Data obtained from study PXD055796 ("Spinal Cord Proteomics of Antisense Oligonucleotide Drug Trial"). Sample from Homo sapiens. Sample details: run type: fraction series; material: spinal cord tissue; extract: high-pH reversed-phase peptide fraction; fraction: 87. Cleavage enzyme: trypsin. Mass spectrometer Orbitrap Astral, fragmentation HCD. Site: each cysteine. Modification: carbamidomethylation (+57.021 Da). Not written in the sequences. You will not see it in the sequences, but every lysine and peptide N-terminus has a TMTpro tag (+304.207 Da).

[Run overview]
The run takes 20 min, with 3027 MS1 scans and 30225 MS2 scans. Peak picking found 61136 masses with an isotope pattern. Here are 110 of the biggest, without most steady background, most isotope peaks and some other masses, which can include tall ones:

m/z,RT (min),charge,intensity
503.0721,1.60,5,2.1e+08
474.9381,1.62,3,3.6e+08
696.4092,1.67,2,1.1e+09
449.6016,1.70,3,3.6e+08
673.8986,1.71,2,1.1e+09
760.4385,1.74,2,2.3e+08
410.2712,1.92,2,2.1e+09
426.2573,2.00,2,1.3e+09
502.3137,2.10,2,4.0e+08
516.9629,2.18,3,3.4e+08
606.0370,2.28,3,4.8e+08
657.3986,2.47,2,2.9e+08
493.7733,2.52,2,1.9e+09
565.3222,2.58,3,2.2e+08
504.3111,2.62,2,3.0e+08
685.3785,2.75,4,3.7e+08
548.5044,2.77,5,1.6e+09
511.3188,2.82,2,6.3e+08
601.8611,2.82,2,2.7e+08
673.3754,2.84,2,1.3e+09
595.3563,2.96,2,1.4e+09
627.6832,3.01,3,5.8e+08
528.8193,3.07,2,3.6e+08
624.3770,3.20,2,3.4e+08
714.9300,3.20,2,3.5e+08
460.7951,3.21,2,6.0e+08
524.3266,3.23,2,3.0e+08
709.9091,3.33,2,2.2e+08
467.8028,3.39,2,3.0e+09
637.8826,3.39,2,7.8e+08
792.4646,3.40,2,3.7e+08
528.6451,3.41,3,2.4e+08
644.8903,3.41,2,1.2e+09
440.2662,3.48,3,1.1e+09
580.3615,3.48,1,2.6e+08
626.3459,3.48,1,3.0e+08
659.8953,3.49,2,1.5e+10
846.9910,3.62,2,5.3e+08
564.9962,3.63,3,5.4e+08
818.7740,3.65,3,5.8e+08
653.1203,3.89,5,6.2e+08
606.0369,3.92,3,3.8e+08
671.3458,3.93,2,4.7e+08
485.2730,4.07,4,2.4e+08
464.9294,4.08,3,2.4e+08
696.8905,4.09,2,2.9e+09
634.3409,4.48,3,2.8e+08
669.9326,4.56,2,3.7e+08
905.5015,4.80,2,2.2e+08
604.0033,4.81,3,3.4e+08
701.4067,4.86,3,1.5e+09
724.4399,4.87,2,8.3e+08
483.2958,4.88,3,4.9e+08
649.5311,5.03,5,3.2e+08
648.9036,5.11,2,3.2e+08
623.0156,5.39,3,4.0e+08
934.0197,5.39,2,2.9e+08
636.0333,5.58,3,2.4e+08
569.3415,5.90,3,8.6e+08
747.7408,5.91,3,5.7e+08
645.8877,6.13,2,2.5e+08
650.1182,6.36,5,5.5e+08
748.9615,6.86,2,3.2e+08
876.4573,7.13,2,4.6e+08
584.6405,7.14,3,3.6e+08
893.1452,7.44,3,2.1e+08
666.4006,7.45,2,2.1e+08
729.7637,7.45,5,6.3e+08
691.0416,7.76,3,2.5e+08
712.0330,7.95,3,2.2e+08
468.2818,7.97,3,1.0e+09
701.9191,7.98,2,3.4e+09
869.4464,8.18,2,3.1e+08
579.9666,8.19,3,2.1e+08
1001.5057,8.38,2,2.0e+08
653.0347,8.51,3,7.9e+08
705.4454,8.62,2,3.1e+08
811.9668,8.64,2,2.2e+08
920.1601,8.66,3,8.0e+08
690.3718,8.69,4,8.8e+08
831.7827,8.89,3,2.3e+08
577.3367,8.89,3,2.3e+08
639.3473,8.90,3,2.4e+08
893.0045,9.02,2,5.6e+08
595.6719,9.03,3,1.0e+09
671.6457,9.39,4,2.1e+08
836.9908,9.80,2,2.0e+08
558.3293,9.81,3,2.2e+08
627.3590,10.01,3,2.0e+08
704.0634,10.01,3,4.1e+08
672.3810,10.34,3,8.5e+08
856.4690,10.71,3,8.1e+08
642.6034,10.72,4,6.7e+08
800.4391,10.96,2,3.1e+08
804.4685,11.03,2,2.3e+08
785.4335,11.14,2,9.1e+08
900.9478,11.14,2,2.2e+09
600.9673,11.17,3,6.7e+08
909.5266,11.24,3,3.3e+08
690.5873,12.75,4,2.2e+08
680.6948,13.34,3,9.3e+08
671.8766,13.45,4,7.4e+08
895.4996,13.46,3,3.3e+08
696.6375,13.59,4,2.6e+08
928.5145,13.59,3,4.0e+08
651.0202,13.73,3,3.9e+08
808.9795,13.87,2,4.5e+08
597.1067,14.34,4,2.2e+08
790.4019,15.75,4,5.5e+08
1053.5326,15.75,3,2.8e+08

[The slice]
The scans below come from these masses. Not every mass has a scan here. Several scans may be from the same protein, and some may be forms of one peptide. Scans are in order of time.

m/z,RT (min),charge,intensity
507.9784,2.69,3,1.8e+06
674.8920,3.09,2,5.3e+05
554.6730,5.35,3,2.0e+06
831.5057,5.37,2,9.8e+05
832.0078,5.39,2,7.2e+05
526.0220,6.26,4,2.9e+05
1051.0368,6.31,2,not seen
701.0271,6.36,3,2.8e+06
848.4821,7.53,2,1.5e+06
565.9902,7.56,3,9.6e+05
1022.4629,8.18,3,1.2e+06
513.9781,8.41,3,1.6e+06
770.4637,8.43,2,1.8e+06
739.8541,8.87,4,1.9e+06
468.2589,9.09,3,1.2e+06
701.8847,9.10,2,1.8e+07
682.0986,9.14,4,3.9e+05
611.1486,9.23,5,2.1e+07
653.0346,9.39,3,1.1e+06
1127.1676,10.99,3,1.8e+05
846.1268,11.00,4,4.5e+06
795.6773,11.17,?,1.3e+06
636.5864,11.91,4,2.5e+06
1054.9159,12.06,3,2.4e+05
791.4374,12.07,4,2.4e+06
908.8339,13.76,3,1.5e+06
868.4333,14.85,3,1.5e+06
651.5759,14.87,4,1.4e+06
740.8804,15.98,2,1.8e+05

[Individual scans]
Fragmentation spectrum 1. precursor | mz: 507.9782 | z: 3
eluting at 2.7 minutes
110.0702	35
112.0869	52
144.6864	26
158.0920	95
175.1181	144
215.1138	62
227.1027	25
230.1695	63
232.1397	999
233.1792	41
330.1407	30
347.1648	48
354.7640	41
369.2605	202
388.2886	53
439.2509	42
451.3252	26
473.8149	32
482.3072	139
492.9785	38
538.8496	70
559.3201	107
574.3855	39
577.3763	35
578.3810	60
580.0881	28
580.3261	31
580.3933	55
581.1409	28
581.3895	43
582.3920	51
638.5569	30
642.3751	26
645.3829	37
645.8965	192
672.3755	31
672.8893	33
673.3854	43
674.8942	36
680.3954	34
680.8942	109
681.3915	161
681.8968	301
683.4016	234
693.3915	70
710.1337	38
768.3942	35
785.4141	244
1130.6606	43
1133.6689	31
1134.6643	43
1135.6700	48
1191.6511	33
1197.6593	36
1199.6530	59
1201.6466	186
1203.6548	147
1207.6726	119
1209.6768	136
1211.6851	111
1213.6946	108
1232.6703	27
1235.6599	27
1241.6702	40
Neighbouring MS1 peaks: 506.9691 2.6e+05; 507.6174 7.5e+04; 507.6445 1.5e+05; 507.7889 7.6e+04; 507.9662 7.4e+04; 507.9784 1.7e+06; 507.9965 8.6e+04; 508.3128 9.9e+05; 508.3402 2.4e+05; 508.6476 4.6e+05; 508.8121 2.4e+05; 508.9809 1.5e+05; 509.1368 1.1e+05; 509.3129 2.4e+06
Peak identities: 175.12: y1 | 232.14: y2 | 347.16: y3 | 559.32: y5 | 785.41: y7 | 369.26: b1 2+ | 482.31: b3 2+ | 538.85: b4 2+ | 645.90: b6 2+ | 158.09: y1-NH3 | 215.11: y2-NH3 | 330.14: y3-NH3 | 227.10: int. PE | 439.25: int. PELV | 112.09: imm(R-NH3)
Call: KPELVN[Deamidated]GR [near certain, 99%]

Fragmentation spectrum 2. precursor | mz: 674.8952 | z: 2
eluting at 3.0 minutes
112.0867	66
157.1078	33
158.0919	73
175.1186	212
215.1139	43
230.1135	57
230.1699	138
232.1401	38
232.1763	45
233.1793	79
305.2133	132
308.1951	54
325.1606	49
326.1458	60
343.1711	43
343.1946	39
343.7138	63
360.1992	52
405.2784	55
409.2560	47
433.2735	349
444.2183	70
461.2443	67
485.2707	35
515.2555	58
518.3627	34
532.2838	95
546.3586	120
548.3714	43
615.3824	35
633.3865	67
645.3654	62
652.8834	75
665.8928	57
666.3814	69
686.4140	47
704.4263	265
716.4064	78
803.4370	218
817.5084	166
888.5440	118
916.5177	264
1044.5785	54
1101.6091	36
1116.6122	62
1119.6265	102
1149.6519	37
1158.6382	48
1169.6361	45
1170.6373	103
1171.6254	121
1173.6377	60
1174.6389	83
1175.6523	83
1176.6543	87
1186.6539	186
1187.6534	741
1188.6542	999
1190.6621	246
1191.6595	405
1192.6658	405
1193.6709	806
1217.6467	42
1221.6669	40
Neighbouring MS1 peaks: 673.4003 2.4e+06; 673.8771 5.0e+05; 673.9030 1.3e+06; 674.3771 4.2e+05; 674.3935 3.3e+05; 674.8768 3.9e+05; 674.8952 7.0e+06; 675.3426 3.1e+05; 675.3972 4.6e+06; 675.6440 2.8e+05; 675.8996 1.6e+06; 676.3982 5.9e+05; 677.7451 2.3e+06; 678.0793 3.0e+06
Peak identities: 175.12: y1 | 232.14: y2 | 360.20: y3 | 461.24: y4 | 532.28: y5 | 645.37: y6 | 716.41: y7 | 803.44: y8 | 916.52: y9 | 433.27: b1 | 546.36: b2 | 633.39: b3 | 704.43: b4 | 817.51: b5 | 888.54: b6 | 157.11: y1-H2O | 158.09: y1-NH3 | 215.11: y2-NH3 | 343.17: y3-NH3 | 444.22: y4-NH3 | 515.26: y5-NH3 | 615.38: b3-H2O | 686.41: b4-H2O | 405.28: a1 | 518.36: a2 | 665.89: p-H2O 2+ | 666.38: p-NH3 2+ | 343.19: int. SAIA | 112.09: imm(R-NH3) | 305.21: whole tag
Call: QISAIATQGR [near certain, 99%]

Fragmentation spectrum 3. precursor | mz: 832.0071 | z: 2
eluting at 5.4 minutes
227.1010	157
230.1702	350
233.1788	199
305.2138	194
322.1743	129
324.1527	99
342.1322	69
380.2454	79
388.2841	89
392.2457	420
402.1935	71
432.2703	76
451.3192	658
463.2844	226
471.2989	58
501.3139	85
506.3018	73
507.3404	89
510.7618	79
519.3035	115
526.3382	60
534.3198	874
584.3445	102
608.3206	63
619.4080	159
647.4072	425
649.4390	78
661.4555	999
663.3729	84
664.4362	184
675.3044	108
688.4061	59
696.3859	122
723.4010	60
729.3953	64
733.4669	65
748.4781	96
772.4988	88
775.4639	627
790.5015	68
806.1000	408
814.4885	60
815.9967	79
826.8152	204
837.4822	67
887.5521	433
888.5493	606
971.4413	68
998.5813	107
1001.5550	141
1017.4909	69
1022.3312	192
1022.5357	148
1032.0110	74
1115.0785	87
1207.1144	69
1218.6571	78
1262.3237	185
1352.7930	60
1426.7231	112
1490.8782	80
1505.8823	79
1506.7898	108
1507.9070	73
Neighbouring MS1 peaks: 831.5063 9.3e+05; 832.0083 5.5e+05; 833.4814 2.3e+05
Peak identities: 451.32: y1 | 661.46: y3 | 790.50: y4 | 887.55: y5 | 392.25: b1 | 463.28: b2 | 534.32: b3 | 647.41: b4 | 775.46: b5 | 1001.56: b7 | 998.58: y6-NH3 | 619.41: a4 | 227.10: int. PE | 324.15: int. PEP | 305.21: whole tag | 888.55: y5 13C
Call: SAALQPEPIK isolated at M+1 [near certain, 99%]

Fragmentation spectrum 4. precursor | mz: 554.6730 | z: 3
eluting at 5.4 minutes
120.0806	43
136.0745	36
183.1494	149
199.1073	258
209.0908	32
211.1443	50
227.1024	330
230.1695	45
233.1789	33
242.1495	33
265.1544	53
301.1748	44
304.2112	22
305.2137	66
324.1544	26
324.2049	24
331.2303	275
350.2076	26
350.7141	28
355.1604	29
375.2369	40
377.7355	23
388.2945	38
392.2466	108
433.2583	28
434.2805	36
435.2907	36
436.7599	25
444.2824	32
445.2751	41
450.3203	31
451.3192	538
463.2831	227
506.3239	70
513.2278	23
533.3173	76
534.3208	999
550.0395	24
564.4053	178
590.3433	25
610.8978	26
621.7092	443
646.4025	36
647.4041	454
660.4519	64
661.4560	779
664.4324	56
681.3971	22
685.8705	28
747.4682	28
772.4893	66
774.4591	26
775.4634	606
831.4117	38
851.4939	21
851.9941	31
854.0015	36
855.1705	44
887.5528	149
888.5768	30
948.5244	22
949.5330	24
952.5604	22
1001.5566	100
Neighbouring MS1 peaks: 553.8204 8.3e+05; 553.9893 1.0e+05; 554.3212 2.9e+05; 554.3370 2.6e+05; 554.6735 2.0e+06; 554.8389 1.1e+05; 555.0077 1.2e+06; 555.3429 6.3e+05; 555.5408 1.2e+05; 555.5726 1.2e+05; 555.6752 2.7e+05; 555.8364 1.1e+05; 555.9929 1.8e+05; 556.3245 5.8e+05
Peak identities: 451.32: y1 | 564.41: y2 | 661.46: y3 | 331.23: y3 2+ | 887.55: y5 | 444.28: y5 2+ | 392.25: b1 | 463.28: b2 | 534.32: b3 | 647.40: b4 | 775.46: b5 | 1001.56: b7 | 772.49: y4-H2O | 445.28: b2-H2O | 435.29: a2 | 506.32: a3 | 747.47: a5 | 183.15: int. PI-CO | 199.11: int. PE-CO | 209.09: int. PE-H2O | 211.14: int. PI | 227.10: int. PE | 242.15: int. LQ | 324.15: int. PEP | 355.16: int. QPE | 305.21: whole tag
Call: SAALQPEPIK [near certain, 99%]

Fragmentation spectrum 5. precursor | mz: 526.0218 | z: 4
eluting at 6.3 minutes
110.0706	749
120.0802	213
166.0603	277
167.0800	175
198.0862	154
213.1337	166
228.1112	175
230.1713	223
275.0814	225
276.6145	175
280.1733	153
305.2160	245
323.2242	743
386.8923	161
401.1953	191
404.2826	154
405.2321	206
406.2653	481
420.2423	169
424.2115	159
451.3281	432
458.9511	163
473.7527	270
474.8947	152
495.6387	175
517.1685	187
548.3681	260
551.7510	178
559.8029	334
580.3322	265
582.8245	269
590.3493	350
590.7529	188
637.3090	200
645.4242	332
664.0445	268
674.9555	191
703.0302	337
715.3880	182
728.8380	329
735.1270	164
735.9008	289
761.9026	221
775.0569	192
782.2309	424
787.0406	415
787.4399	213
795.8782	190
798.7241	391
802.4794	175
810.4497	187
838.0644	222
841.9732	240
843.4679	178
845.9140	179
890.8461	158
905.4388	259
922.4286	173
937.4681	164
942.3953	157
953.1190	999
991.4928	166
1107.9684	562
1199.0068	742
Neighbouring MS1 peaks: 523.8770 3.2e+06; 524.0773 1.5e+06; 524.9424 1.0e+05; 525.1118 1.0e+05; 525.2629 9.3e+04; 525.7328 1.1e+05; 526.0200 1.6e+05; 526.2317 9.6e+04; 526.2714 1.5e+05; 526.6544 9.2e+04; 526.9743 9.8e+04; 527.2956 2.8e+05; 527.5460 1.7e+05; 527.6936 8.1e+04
Peak identities: 451.33: y1 | 548.37: y2 | 645.42: y3 | 406.27: b1 | 590.35: b3 | 922.43: b6 | 120.08: imm(F) | 305.22: whole tag
Call: TPSCGDICNFPPK [very likely, 90%]

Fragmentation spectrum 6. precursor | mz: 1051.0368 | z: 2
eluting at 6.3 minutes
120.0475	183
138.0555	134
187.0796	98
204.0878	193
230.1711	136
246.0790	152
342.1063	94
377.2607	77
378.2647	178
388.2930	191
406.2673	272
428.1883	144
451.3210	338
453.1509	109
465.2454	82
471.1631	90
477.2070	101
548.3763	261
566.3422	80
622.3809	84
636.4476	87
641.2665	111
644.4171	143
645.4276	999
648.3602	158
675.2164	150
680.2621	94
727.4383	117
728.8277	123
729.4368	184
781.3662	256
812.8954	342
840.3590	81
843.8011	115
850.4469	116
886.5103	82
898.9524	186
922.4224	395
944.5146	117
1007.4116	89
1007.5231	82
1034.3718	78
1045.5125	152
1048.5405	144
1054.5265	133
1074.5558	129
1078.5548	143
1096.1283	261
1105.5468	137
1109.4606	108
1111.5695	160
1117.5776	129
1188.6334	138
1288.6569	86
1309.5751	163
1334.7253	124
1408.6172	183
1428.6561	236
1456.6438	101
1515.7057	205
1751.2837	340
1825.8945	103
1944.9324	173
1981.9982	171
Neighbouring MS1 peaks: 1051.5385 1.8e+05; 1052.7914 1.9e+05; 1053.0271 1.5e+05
The same neutral mass as scan 5, at another charge and at about the same time. Shared peaks include scan 5's b1, b6, y1, y2 and y3.
Peak identities: 451.32: y1 | 548.38: y2 | 645.43: y3 | 406.27: b1 | 922.42: b6 | 1309.58: b9 | 1456.64: b10 | 378.26: a1 | 1428.66: a10
Call: TPSCGDICNFPPK [near certain, 99%]

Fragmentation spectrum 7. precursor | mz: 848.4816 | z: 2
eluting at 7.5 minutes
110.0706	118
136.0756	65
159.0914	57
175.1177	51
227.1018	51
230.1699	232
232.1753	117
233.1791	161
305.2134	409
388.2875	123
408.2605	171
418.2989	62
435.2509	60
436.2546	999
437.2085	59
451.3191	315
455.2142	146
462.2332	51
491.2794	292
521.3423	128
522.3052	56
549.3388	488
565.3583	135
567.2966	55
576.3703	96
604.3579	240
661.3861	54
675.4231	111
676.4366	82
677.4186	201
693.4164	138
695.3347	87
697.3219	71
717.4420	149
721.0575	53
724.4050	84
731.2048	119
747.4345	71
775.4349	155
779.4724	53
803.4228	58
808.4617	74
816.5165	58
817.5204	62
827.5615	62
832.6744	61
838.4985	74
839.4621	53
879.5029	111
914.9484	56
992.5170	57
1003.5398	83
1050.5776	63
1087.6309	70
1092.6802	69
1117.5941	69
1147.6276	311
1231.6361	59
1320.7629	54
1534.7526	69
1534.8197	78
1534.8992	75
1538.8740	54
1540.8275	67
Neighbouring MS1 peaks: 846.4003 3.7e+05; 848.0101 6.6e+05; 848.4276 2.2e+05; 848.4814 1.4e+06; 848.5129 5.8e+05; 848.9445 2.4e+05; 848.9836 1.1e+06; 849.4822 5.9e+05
Peak identities: 451.32: y1 | 565.36: y2 | 693.42: y3 | 1050.58: y6 | 1147.63: y7 | 436.25: b1 | 549.34: b2 | 775.43: b4 | 1003.54: b6 | 408.26: a1 | 521.34: a2 | 747.43: a4 | 455.21: int. PEID | 305.21: whole tag
Call: MLPEIDQNK [near certain, 99%]
Probably co-isolated: ADLIVTTPEK (2+, m/z 848.01): 491.28: b2 | 604.36: b3 | 677.42: y3 | 717.44: b4 | 816.52: b5

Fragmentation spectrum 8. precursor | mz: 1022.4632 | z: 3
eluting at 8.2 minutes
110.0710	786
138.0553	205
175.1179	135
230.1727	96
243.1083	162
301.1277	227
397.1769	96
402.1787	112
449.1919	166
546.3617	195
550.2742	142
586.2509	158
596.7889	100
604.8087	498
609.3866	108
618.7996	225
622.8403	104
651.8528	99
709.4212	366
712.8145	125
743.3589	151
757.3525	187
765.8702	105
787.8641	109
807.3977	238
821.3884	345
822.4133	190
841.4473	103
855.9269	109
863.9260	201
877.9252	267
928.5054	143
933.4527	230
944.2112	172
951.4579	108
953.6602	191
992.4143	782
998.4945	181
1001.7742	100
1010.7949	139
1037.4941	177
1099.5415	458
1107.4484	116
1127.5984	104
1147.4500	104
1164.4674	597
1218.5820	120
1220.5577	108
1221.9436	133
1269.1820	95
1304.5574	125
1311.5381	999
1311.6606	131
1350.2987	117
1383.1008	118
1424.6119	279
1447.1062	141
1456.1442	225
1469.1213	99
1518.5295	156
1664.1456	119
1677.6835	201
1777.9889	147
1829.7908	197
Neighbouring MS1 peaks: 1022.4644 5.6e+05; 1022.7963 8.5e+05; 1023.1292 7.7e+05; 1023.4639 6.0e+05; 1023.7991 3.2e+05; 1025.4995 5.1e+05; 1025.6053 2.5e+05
Peak identities: 175.12: y1 | 449.19: y3 | 586.25: y4 | 992.41: y7 | 1107.45: y8 | 1164.47: y9 | 1311.54: y10 | 1424.61: y11 | 712.81: y11 2+ | 1829.79: y14 | 546.36: b3 | 709.42: b4 | 998.49: b6 | 1099.54: b7 | 618.80: b8 2+ | 757.35: b10 2+ | 821.39: b11 2+ | 877.93: b12 2+ | 951.46: b13 2+ | 1037.49: b15 2+ | 1147.45: y9-NH3 | 1218.58: b8-H2O | 243.11: int. NQ | 301.13: int. HY | 402.18: int. THY | 110.07: imm(H)
Call: GLAYCETHYNQLFGDVCFHCNR [near certain, 99%]

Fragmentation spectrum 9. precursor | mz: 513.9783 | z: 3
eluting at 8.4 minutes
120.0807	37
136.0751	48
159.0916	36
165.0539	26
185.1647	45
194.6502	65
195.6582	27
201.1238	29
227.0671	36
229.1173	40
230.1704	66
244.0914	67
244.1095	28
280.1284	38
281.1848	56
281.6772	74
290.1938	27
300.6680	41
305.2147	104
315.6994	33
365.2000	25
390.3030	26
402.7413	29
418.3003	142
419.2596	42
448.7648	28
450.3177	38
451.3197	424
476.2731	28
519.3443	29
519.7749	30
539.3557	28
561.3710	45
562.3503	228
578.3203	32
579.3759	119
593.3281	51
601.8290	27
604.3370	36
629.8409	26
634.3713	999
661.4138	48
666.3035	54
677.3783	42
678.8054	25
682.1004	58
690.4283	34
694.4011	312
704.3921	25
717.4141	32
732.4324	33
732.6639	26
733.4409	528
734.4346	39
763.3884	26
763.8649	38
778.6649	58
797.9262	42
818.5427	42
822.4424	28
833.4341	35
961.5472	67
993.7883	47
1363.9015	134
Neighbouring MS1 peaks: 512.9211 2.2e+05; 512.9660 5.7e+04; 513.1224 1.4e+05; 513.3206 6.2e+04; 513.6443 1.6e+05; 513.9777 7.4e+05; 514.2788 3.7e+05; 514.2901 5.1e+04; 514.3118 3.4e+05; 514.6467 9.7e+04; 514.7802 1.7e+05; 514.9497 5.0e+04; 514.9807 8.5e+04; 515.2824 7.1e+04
Peak identities: 451.32: y1 | 579.38: y2 | 290.19: y2 2+ | 694.40: y3 | 418.30: b1 | 519.34: b2 | 634.37: b3 | 733.44: b4 | 961.55: b6 | 562.35: y2-NH3 | 281.68: y2-NH3 2+ | 677.38: y3-NH3 | 390.30: a1 | 201.12: int. LD-CO | 229.12: int. LD | 244.09: int. DQ | 305.21: whole tag
Call: ITDVLDQK [near certain, 99%]

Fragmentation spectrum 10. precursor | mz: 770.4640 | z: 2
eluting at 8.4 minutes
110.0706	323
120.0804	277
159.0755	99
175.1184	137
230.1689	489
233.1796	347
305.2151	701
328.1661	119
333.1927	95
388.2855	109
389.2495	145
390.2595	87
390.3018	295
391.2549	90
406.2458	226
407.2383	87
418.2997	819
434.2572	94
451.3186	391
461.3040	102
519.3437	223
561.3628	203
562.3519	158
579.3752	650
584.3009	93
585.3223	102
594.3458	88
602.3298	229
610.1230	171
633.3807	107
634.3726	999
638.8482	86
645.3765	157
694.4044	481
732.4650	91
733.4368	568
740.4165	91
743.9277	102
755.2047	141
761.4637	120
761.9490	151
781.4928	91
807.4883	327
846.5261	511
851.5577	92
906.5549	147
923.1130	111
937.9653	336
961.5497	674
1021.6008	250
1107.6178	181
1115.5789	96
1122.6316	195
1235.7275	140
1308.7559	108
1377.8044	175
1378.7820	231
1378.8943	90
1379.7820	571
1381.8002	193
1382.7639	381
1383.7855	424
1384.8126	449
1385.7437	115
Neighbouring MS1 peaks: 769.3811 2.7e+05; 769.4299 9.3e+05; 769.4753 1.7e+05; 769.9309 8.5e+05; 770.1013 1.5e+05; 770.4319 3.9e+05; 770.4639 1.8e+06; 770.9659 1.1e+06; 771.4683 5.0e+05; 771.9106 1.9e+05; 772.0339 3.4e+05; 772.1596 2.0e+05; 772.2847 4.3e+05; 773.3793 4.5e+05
Same neutral mass as scan 9, in a different charge state and at about the same time. The peaks in common include scan 9's b1, b2, b3, b4, b6, y1, y2 and y3.
Peak identities: 451.32: y1 | 579.38: y2 | 694.40: y3 | 807.49: y4 | 906.55: y5 | 1122.63: y7 | 418.30: b1 | 519.34: b2 | 634.37: b3 | 733.44: b4 | 846.53: b5 | 961.55: b6 | 561.36: y2-H2O | 562.35: y2-NH3 | 390.30: a1 | 761.46: p-H2O 2+ | 761.95: p-NH3 2+ | 305.22: whole tag
Call: ITDVLDQK [near certain, 99%]

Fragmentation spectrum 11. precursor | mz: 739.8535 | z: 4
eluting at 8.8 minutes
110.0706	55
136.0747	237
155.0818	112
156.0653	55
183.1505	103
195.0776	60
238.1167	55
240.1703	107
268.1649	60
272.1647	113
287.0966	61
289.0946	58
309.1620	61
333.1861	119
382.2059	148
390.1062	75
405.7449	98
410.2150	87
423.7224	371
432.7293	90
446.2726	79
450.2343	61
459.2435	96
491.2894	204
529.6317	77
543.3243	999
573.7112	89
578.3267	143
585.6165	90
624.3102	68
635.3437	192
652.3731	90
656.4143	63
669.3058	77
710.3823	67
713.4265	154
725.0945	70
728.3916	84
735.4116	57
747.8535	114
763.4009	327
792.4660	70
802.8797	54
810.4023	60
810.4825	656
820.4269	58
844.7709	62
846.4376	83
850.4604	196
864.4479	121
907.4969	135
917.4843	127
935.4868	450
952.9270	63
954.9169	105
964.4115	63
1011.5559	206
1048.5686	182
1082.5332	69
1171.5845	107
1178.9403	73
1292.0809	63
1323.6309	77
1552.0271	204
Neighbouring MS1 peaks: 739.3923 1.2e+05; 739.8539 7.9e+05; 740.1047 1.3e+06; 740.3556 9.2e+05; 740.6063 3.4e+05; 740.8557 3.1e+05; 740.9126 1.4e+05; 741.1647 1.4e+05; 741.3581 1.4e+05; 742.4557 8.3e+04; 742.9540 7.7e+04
Peak identities: 333.19: y3 | 446.27: y4 | 543.32: y5 | 272.16: y5 2+ | 656.41: y6 | 713.43: y7 | 810.48: y8 | 405.74: y8 2+ | 1011.56: y10 | 1171.58: y11 | 954.92: y18 2+ | 491.29: b1 | 578.33: b2 | 635.34: b3 | 763.40: b4 | 864.45: b5 | 935.49: b6 | 1048.57: b7 | 1323.63: b9 | 792.47: y8-H2O | 907.50: y9-NH3 | 846.44: b5-H2O | 917.48: b6-H2O | 735.41: a4 | 155.08: int. PG | 268.16: int. PGI | 287.10: int. DNG | 382.21: int. NPGI | 390.11: int. CDN | 136.07: imm(Y)
Call: WSGQTAICDNGAGYCSNPGIPIGTR [near certain, 99%]

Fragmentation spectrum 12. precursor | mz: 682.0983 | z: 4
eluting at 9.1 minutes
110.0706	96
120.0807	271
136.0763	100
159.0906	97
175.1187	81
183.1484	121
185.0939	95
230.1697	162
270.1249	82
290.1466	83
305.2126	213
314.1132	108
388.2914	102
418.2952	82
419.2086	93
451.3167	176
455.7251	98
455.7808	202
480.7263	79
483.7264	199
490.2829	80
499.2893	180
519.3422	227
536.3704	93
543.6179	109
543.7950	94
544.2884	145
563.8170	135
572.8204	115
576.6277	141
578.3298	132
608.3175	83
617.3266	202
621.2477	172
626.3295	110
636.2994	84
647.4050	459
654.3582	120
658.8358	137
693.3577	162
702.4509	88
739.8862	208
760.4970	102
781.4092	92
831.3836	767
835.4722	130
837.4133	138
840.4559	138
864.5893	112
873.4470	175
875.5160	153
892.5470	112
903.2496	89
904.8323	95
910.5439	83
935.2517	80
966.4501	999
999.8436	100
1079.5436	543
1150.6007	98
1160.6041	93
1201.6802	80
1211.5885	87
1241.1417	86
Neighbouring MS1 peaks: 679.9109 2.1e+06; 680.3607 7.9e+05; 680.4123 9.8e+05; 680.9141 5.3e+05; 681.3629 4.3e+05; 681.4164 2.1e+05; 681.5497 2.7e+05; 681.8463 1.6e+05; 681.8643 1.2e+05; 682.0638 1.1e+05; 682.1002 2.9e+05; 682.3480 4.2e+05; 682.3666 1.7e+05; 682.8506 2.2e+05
Peak identities: 175.12: y1 | 290.15: y2 | 621.25: y5 | 831.38: y7 | 702.45: b4 | 910.54: b6 | 455.78: b6 2+ | 499.29: b7 2+ | 572.82: b8 2+ | 654.36: b9 2+ | 739.89: b11 2+ | 490.28: b7-H2O 2+ | 563.82: b8-H2O 2+ | 781.41: b12-H2O 2+ | 110.07: imm(H) | 120.08: imm(F) | 136.08: imm(Y) | 305.21: whole tag
Call: VINAAHSFYNGTTTLPISDEDR [very likely, 90%]

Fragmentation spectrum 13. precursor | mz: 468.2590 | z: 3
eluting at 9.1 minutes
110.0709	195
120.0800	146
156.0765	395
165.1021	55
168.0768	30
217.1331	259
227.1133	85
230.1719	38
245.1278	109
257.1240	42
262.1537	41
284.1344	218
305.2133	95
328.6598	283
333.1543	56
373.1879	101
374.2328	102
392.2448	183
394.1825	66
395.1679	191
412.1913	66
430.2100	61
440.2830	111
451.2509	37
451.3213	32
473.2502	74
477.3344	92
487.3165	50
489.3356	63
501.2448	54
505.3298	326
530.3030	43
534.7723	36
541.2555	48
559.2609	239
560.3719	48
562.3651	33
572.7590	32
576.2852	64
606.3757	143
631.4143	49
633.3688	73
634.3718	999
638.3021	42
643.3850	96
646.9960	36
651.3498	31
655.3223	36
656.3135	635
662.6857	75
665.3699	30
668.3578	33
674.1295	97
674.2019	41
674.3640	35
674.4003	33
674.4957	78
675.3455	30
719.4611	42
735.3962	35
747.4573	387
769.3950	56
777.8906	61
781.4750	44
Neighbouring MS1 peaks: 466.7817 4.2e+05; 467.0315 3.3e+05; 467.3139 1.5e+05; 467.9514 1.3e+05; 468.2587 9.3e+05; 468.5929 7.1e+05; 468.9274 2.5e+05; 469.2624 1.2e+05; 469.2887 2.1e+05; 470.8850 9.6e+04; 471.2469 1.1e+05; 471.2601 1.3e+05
Peak identities: 156.08: y1 | 227.11: y2 | 284.13: y3 | 412.19: y4 | 559.26: y5 | 656.31: y6 | 328.66: y6 2+ | 769.40: y7 | 392.24: b1 | 505.33: b2 | 634.37: b3 | 747.46: b4 | 394.18: y4-H2O | 395.17: y4-NH3 | 487.32: b2-H2O | 477.33: a2 | 606.38: a3 | 719.46: a4 | 217.13: int. PF-CO | 245.13: int. PF | 257.12: int. QGA | 333.15: int. FQG | 373.19: int. PFQ | 430.21: int. PFQG | 501.24: int. PFQGA | 110.07: imm(H) | 120.08: imm(F) | 305.21: whole tag
Call: SLELPFQGAH [near certain, 99%]

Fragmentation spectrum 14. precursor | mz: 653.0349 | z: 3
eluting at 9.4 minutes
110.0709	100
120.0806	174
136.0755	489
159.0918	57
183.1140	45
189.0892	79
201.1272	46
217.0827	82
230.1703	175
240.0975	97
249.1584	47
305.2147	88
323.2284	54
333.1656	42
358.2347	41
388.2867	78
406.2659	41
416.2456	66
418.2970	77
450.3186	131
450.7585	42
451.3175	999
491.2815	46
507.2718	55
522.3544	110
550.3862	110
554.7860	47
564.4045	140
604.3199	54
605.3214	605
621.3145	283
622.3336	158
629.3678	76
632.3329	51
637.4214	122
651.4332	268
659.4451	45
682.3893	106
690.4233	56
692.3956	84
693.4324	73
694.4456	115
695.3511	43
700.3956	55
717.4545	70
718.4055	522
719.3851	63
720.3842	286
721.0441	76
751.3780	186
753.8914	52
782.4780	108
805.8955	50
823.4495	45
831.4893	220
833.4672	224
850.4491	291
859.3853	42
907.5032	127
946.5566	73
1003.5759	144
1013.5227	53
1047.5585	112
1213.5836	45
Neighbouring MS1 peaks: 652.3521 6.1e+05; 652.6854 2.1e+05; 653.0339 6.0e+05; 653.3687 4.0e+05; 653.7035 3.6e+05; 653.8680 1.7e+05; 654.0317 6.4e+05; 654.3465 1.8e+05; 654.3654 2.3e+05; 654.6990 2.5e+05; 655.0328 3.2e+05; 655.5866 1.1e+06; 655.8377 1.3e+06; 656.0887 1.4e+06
Peak identities: 451.32: y1 | 550.39: y2 | 637.42: y3 | 694.45: y4 | 507.27: b2 | 621.31: b3 | 720.38: b4 | 833.47: b5 | 946.56: b6 | 1003.58: b7 | 305.21: whole tag
Call: SDNVLLGMEGSVK [near certain, 99%]
Probably co-isolated: DANILSEQMSLK (3+, m/z 653.04): 491.28: b2 | 564.40: y2 | 605.32: b3 | 651.43: y3 | 718.41: b4 | 782.48: y4 | 831.49: b5 | 1047.56: b7

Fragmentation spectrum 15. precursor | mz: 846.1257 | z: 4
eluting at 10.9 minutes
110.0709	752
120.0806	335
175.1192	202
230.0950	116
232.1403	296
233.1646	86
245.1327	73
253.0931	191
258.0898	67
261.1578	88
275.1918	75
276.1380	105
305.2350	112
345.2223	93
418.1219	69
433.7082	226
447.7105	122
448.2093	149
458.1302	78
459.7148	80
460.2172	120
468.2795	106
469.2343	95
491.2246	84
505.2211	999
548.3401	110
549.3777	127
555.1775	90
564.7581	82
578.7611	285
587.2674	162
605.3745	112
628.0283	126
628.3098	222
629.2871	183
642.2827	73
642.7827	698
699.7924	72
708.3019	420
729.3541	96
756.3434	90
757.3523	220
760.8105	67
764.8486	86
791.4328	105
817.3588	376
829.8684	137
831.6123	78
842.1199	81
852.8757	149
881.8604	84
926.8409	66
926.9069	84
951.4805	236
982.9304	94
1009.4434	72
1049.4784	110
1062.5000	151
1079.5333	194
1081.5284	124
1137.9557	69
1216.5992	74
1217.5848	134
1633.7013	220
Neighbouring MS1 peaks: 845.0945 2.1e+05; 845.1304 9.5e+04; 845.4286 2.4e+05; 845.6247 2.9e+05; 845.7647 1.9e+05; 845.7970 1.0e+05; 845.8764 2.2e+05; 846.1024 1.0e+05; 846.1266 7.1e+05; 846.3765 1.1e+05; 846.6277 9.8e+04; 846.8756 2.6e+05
Peak identities: 175.12: y1 | 232.14: y2 | 345.22: y3 | 605.37: y5 | 791.43: y7 | 951.48: y8 | 1079.53: y9 | 1216.60: y10 | 1633.70: y13 | 817.36: y13 2+ | 852.88: y14 2+ | 468.28: b1 | 628.31: b2 | 757.35: b3 | 447.71: b4 2+ | 1009.44: b5 | 505.22: b5 2+ | 578.76: b6 2+ | 642.78: b7 2+ | 708.30: b8 2+ | 764.85: b9 2+ | 1062.50: y9-NH3 | 699.79: b8-NH3 2+ | 756.34: b9-NH3 2+ | 829.87: b10-NH3 2+ | 729.35: a3 | 230.10: int. PC-CO | 233.16: int. LF-CO | 245.13: int. ML | 253.09: int. HD | 258.09: int. PC | 261.16: int. LF | 418.12: int. PCC | 458.13: int. CCH | 555.18: int. PCCH | 110.07: imm(H) | 120.08: imm(F) | 448.21: b4 2+ 13C
Call: YCEHDFQMLFAPCCHQCGEFIIGR isolated at M+2 [near certain, 99%]

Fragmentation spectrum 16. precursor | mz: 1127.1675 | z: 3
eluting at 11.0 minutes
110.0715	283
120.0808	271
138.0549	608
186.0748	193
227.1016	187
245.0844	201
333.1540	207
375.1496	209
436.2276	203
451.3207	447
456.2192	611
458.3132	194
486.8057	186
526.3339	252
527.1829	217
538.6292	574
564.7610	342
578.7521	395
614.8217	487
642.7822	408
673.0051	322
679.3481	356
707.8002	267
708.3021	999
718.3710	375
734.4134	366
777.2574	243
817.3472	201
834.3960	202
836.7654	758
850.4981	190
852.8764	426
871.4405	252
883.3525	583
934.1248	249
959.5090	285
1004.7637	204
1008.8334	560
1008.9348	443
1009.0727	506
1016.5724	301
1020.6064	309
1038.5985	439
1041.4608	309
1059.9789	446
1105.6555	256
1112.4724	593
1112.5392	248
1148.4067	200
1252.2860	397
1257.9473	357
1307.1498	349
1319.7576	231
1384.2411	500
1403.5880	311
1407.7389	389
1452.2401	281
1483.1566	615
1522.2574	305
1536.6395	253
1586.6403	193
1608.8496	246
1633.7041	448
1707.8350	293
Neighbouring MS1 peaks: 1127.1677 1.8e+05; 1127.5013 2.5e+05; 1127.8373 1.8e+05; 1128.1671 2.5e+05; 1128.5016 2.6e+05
Peak identities: 458.31: y4 | 734.41: y6 | 1536.64: y12 | 1633.70: y13 | 817.35: y13 2+ | 852.88: y14 2+ | 1112.47: y18 2+ | 578.75: b6 2+ | 642.78: b7 2+ | 708.30: b8 2+ | 110.07: imm(H) | 120.08: imm(F)
Call: YCEHDFQMLFAPCCHQCGEFIIGR [very likely, 90%]

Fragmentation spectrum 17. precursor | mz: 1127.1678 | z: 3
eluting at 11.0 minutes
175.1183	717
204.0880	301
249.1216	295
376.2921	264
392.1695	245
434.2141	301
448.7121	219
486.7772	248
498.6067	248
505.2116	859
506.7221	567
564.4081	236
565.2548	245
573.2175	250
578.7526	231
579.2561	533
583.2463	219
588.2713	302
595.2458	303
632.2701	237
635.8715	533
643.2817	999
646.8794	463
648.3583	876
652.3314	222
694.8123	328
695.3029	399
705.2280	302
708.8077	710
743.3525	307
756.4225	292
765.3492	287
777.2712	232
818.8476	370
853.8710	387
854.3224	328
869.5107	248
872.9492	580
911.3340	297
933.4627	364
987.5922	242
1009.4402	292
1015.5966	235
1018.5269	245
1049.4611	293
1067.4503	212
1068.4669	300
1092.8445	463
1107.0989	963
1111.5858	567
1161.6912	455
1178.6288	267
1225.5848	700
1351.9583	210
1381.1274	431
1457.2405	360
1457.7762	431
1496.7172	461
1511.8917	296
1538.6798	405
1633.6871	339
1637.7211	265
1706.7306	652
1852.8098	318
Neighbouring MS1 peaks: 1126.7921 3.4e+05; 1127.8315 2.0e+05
Peak identities: 175.12: y1 | 1633.69: y13 | 1009.44: b5 | 578.75: b6 2+ | 933.46: y8-H2O
Call: YCEHDFQMLFAPCCHQCGEFIIGR [toss-up, 60%]

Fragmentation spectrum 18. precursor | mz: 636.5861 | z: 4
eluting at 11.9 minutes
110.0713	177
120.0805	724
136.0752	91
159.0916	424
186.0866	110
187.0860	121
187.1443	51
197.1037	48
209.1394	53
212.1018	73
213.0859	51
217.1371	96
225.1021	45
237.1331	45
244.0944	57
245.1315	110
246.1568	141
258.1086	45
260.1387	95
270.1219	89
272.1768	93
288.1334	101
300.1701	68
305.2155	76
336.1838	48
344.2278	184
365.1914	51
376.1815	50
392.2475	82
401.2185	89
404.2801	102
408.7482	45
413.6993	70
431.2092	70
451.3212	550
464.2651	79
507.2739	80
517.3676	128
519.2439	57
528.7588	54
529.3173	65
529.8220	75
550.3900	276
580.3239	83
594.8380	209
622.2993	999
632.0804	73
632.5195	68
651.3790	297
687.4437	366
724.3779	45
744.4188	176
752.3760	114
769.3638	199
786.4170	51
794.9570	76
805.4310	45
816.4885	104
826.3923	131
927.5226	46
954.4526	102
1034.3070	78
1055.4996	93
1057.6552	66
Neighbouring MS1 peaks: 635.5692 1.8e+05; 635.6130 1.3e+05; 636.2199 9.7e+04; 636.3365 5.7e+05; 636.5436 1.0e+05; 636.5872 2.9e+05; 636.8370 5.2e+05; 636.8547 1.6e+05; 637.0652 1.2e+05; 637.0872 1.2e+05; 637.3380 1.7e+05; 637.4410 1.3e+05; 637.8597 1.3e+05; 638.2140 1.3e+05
Peak identities: 451.32: y1 | 550.39: y2 | 687.44: y3 | 344.23: y3 2+ | 816.49: y4 | 408.75: y4 2+ | 529.32: y6 2+ | 594.84: y7 2+ | 651.38: y8 2+ | 744.42: y9 2+ | 794.96: y10 2+ | 392.25: b1 | 507.27: b2 | 622.30: b3 | 769.36: b4 | 826.39: b5 | 954.45: b6 | 1055.50: b7 | 927.52: y5-NH3 | 464.27: y5-NH3 2+ | 786.42: y10-NH3 2+ | 632.08: p-NH3 4+ | 186.09: int. GQ | 209.14: int. HV-CO | 217.14: int. IM-CO | 237.13: int. HV | 245.13: int. IM | 258.11: int. QE | 260.14: int. TW-CO | 270.12: int. TW-H2O | 272.18: int. WI-CO | 288.13: int. TW | 300.17: int. WI | 401.22: int. TWI | 431.21: int. WIM | 110.07: imm(H) | 120.08: imm(F) | 159.09: imm(W) | 305.22: whole tag | 529.82: y6 2+ 13C
Call: SDDFGQTWIMIQEHVK isolated at M+1 [near certain, 99%]

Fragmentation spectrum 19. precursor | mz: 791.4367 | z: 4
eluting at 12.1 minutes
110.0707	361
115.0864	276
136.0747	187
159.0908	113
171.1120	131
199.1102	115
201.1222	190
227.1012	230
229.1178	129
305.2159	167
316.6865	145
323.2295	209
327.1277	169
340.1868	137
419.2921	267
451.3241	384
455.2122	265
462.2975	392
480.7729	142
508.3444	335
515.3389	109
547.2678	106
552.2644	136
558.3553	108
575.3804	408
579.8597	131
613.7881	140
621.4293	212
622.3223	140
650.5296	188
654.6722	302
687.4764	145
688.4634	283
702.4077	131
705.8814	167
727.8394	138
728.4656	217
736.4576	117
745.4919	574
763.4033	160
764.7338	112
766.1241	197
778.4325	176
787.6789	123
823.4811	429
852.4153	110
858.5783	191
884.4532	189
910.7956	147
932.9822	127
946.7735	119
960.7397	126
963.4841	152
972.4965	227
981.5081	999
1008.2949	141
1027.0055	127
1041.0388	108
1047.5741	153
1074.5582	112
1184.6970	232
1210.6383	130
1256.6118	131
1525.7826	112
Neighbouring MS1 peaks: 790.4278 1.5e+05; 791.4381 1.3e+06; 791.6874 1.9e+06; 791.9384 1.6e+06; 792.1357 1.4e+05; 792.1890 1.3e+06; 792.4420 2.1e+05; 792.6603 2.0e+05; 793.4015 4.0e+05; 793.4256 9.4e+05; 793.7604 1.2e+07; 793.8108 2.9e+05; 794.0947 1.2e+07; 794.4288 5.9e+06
Peak identities: 451.32: y1 | 508.34: y2 | 621.43: y3 | 736.46: y4 | 823.48: y5 | 480.77: y6 2+ | 1047.57: y7 | 1210.64: y8 | 705.88: y10 2+ | 1525.78: y11 | 763.40: y11 2+ | 884.45: y13 2+ | 932.98: y14 2+ | 622.32: y14 3+ | 981.51: y15 2+ | 654.67: y15 3+ | 1074.56: y17 2+ | 687.48: b3 | 972.50: y15-H2O 2+ | 340.19: int. PEL | 455.21: int. PELD | 552.26: int. PPELD | 110.07: imm(H) | 136.07: imm(Y) | 305.22: whole tag
Call: RLLGLRGEPPELDLSYSHSDLGK isolated at M+2 [very likely, 90%]

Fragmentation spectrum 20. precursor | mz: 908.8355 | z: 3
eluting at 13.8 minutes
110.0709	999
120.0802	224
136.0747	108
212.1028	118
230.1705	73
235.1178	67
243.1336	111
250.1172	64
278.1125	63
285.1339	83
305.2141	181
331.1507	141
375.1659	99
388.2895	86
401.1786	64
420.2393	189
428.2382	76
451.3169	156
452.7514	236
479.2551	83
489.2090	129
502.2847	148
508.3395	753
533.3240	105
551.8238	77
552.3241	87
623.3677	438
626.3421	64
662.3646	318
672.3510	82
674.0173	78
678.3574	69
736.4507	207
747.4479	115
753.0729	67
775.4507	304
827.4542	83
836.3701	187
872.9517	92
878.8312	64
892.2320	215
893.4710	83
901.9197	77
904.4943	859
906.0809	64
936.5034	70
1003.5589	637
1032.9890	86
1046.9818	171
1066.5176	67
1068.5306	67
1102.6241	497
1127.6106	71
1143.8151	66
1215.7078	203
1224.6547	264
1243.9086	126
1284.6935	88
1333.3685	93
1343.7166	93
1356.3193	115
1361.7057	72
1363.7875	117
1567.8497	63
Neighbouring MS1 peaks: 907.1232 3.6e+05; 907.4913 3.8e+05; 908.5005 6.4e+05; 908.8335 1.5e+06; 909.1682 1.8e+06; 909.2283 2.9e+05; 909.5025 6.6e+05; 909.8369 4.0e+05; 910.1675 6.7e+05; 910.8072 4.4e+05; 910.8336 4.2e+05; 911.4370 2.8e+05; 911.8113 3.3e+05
Peak identities: 451.32: y1 | 508.34: y2 | 623.37: y3 | 736.45: y4 | 1127.61: y7 | 1224.65: y8 | 1361.71: y9 | 420.24: b1 | 533.32: b2 | 662.36: b3 | 775.45: b4 | 904.49: b5 | 1003.56: b6 | 1102.62: b7 | 1215.71: b8 | 212.10: int. PN | 235.12: int. HP | 243.13: int. LE | 250.12: int. NY-CO | 278.11: int. NY | 285.13: int. FH | 375.17: int. PNY | 489.21: int. PNYN | 110.07: imm(H) | 120.08: imm(F) | 136.07: imm(Y) | 305.21: whole tag
Call: DLEIEVVLFHPNYNIN[Deamidated]GK isolated at M+1 [very likely, 90%]

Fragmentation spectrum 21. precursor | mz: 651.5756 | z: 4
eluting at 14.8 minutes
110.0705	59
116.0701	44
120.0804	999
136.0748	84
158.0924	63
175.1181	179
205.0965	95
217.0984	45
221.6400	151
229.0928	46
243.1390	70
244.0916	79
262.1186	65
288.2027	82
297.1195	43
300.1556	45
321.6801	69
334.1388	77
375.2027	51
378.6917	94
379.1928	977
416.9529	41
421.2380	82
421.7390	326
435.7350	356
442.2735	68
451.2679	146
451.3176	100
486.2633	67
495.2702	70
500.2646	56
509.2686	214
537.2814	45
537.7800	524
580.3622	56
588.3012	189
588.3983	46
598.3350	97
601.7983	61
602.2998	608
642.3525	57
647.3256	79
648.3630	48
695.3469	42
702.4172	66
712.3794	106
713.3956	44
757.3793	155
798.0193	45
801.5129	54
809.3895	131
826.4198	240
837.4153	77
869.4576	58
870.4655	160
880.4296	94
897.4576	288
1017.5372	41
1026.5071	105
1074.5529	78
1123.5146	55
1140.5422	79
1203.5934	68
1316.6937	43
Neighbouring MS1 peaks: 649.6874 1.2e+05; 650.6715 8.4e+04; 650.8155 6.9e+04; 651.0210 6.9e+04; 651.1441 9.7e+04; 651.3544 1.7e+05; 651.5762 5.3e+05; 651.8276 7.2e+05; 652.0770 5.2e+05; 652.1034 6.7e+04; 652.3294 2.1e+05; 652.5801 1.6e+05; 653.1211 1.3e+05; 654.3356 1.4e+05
Peak identities: 175.12: y1 | 288.20: y2 | 451.27: y3 | 598.34: y4 | 712.38: y5 | 826.42: y6 | 897.46: y7 | 1026.51: y8 | 1140.54: y9 | 442.27: b1 | 221.64: b1 2+ | 642.35: b3 | 321.68: b3 2+ | 757.38: b4 | 379.19: b4 2+ | 870.47: b5 | 435.74: b5 2+ | 1017.54: b6 | 509.27: b6 2+ | 1074.55: b7 | 537.78: b7 2+ | 1203.59: b8 | 602.30: b8 2+ | 158.09: y1-NH3 | 695.35: y5-NH3 | 809.39: y6-NH3 | 880.43: y7-NH3 | 1123.51: y9-NH3 | 500.26: b6-H2O 2+ | 647.33: p-NH3 4+ | 205.10: int. FG | 229.09: int. NN | 244.09: int. NE | 262.12: int. FN | 300.16: int. GEL | 334.14: int. FGE | 375.20: int. LFN | 110.07: imm(H) | 120.08: imm(F) | 136.07: imm(Y)
Call: HAEDIFGELFNEANNFYIR [near certain, 99%]

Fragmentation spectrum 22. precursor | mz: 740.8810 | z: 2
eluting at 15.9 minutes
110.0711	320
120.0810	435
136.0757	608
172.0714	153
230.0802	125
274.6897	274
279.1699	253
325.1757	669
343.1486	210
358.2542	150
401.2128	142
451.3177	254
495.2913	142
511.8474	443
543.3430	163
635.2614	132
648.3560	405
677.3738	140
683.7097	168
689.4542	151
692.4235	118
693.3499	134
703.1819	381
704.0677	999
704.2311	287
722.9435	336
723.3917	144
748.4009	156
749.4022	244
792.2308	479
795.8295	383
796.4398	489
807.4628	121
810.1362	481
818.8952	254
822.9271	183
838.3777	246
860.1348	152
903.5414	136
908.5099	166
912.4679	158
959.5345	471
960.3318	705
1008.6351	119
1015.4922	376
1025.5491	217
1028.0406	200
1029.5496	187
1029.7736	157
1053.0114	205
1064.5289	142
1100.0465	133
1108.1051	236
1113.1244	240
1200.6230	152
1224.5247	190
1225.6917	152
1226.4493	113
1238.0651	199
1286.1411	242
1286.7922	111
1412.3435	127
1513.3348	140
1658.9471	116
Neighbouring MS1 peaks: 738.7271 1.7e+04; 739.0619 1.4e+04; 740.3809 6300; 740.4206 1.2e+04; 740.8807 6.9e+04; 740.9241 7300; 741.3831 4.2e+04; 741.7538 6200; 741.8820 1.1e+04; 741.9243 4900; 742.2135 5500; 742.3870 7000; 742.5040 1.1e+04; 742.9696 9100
Peak identities: no assignments
Call: no confident match

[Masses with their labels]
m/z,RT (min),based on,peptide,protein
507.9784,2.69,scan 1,KPELVN[Deamidated]GR,C4BPA
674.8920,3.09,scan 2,QISAIATQGR,CNTNAP2
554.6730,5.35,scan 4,SAALQPEPIK,SORL1
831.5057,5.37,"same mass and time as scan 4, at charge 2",SAALQPEPIK,SORL1
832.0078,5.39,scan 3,SAALQPEPIK isolated at M+1,SORL1
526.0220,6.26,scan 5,TPSCGDICNFPPK,C4BPA
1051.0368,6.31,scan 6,TPSCGDICNFPPK,C4BPA
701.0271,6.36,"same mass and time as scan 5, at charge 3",TPSCGDICNFPPK,C4BPA
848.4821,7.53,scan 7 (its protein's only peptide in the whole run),MLPEIDQNK,EIF4G2 (rests on one peptide)
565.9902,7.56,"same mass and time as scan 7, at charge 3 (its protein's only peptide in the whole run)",MLPEIDQNK,EIF4G2 (rests on one peptide)
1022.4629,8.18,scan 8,GLAYCETHYNQLFGDVCFHCNR,LIMS1
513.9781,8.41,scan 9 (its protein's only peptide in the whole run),ITDVLDQK,RUFY1 (rests on one peptide)
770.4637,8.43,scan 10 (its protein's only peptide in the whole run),ITDVLDQK,RUFY1 (rests on one peptide)
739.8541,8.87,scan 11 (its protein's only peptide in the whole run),WSGQTAICDNGAGYCSNPGIPIGTR,CFB (rests on one peptide)
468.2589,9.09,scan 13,SLELPFQGAH,MAG
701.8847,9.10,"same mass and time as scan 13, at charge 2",SLELPFQGAH,MAG
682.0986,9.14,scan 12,VINAAHSFYNGTTTLPISDEDR,GMPS
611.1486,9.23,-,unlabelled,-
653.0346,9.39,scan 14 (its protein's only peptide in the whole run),SDNVLLGMEGSVK,PAK2 (rests on one peptide)
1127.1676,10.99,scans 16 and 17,YCEHDFQMLFAPCCHQCGEFIIGR,LIMS1 (or a close relative)
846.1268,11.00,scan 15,YCEHDFQMLFAPCCHQCGEFIIGR isolated at M+2,LIMS1 (or a close relative)
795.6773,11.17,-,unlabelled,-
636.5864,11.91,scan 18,SDDFGQTWIMIQEHVK isolated at M+1,SORL1
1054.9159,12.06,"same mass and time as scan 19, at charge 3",RLLGLRGEPPELDLSYSHSDLGK isolated at M+2,MAG
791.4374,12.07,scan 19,RLLGLRGEPPELDLSYSHSDLGK isolated at M+2,MAG
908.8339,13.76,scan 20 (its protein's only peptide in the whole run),DLEIEVVLFHPNYNIN[Deamidated]GK isolated at M+1,CFB (rests on one peptide)
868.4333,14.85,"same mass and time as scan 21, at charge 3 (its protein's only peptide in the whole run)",HAEDIFGELFNEANNFYIR,WASF3 (rests on one peptide)
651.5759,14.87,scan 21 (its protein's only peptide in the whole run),HAEDIFGELFNEANNFYIR,WASF3 (rests on one peptide)
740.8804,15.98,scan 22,unlabelled,-

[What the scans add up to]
- Scans 1, 5 and 6: 2 peptides of C4b-binding protein alpha chain (C4BPA, P04003). These scans cover residues 419-431 and 486-493 of its 597 residues.
- Scans 3, 4 and 18: 2 peptides of Sortilin-related receptor (SORL1, Q92673). These scans cover residues 82-91 and 234-249 of its 2214 residues.
- Scans 8, 15 and 16: 2 peptides of LIM and senescent cell antigen-like-containing domain protein 1 (LIMS1, P48059). These scans cover residues 58-81 and 236-257 of its 325 residues. 1 of the peptides could also come from a close relative. Scan 17 may belong here too.
- Scans 11 and 20: 2 peptides of Complement factor B (CFB, P00751). These scans cover residues 151-175 and 547-564 of its 764 residues.
- Scans 13 and 19: 2 peptides of Myelin-associated glycoprotein (MAG, P20916). These scans cover residues 498-507 and 582-604 of its 626 residues.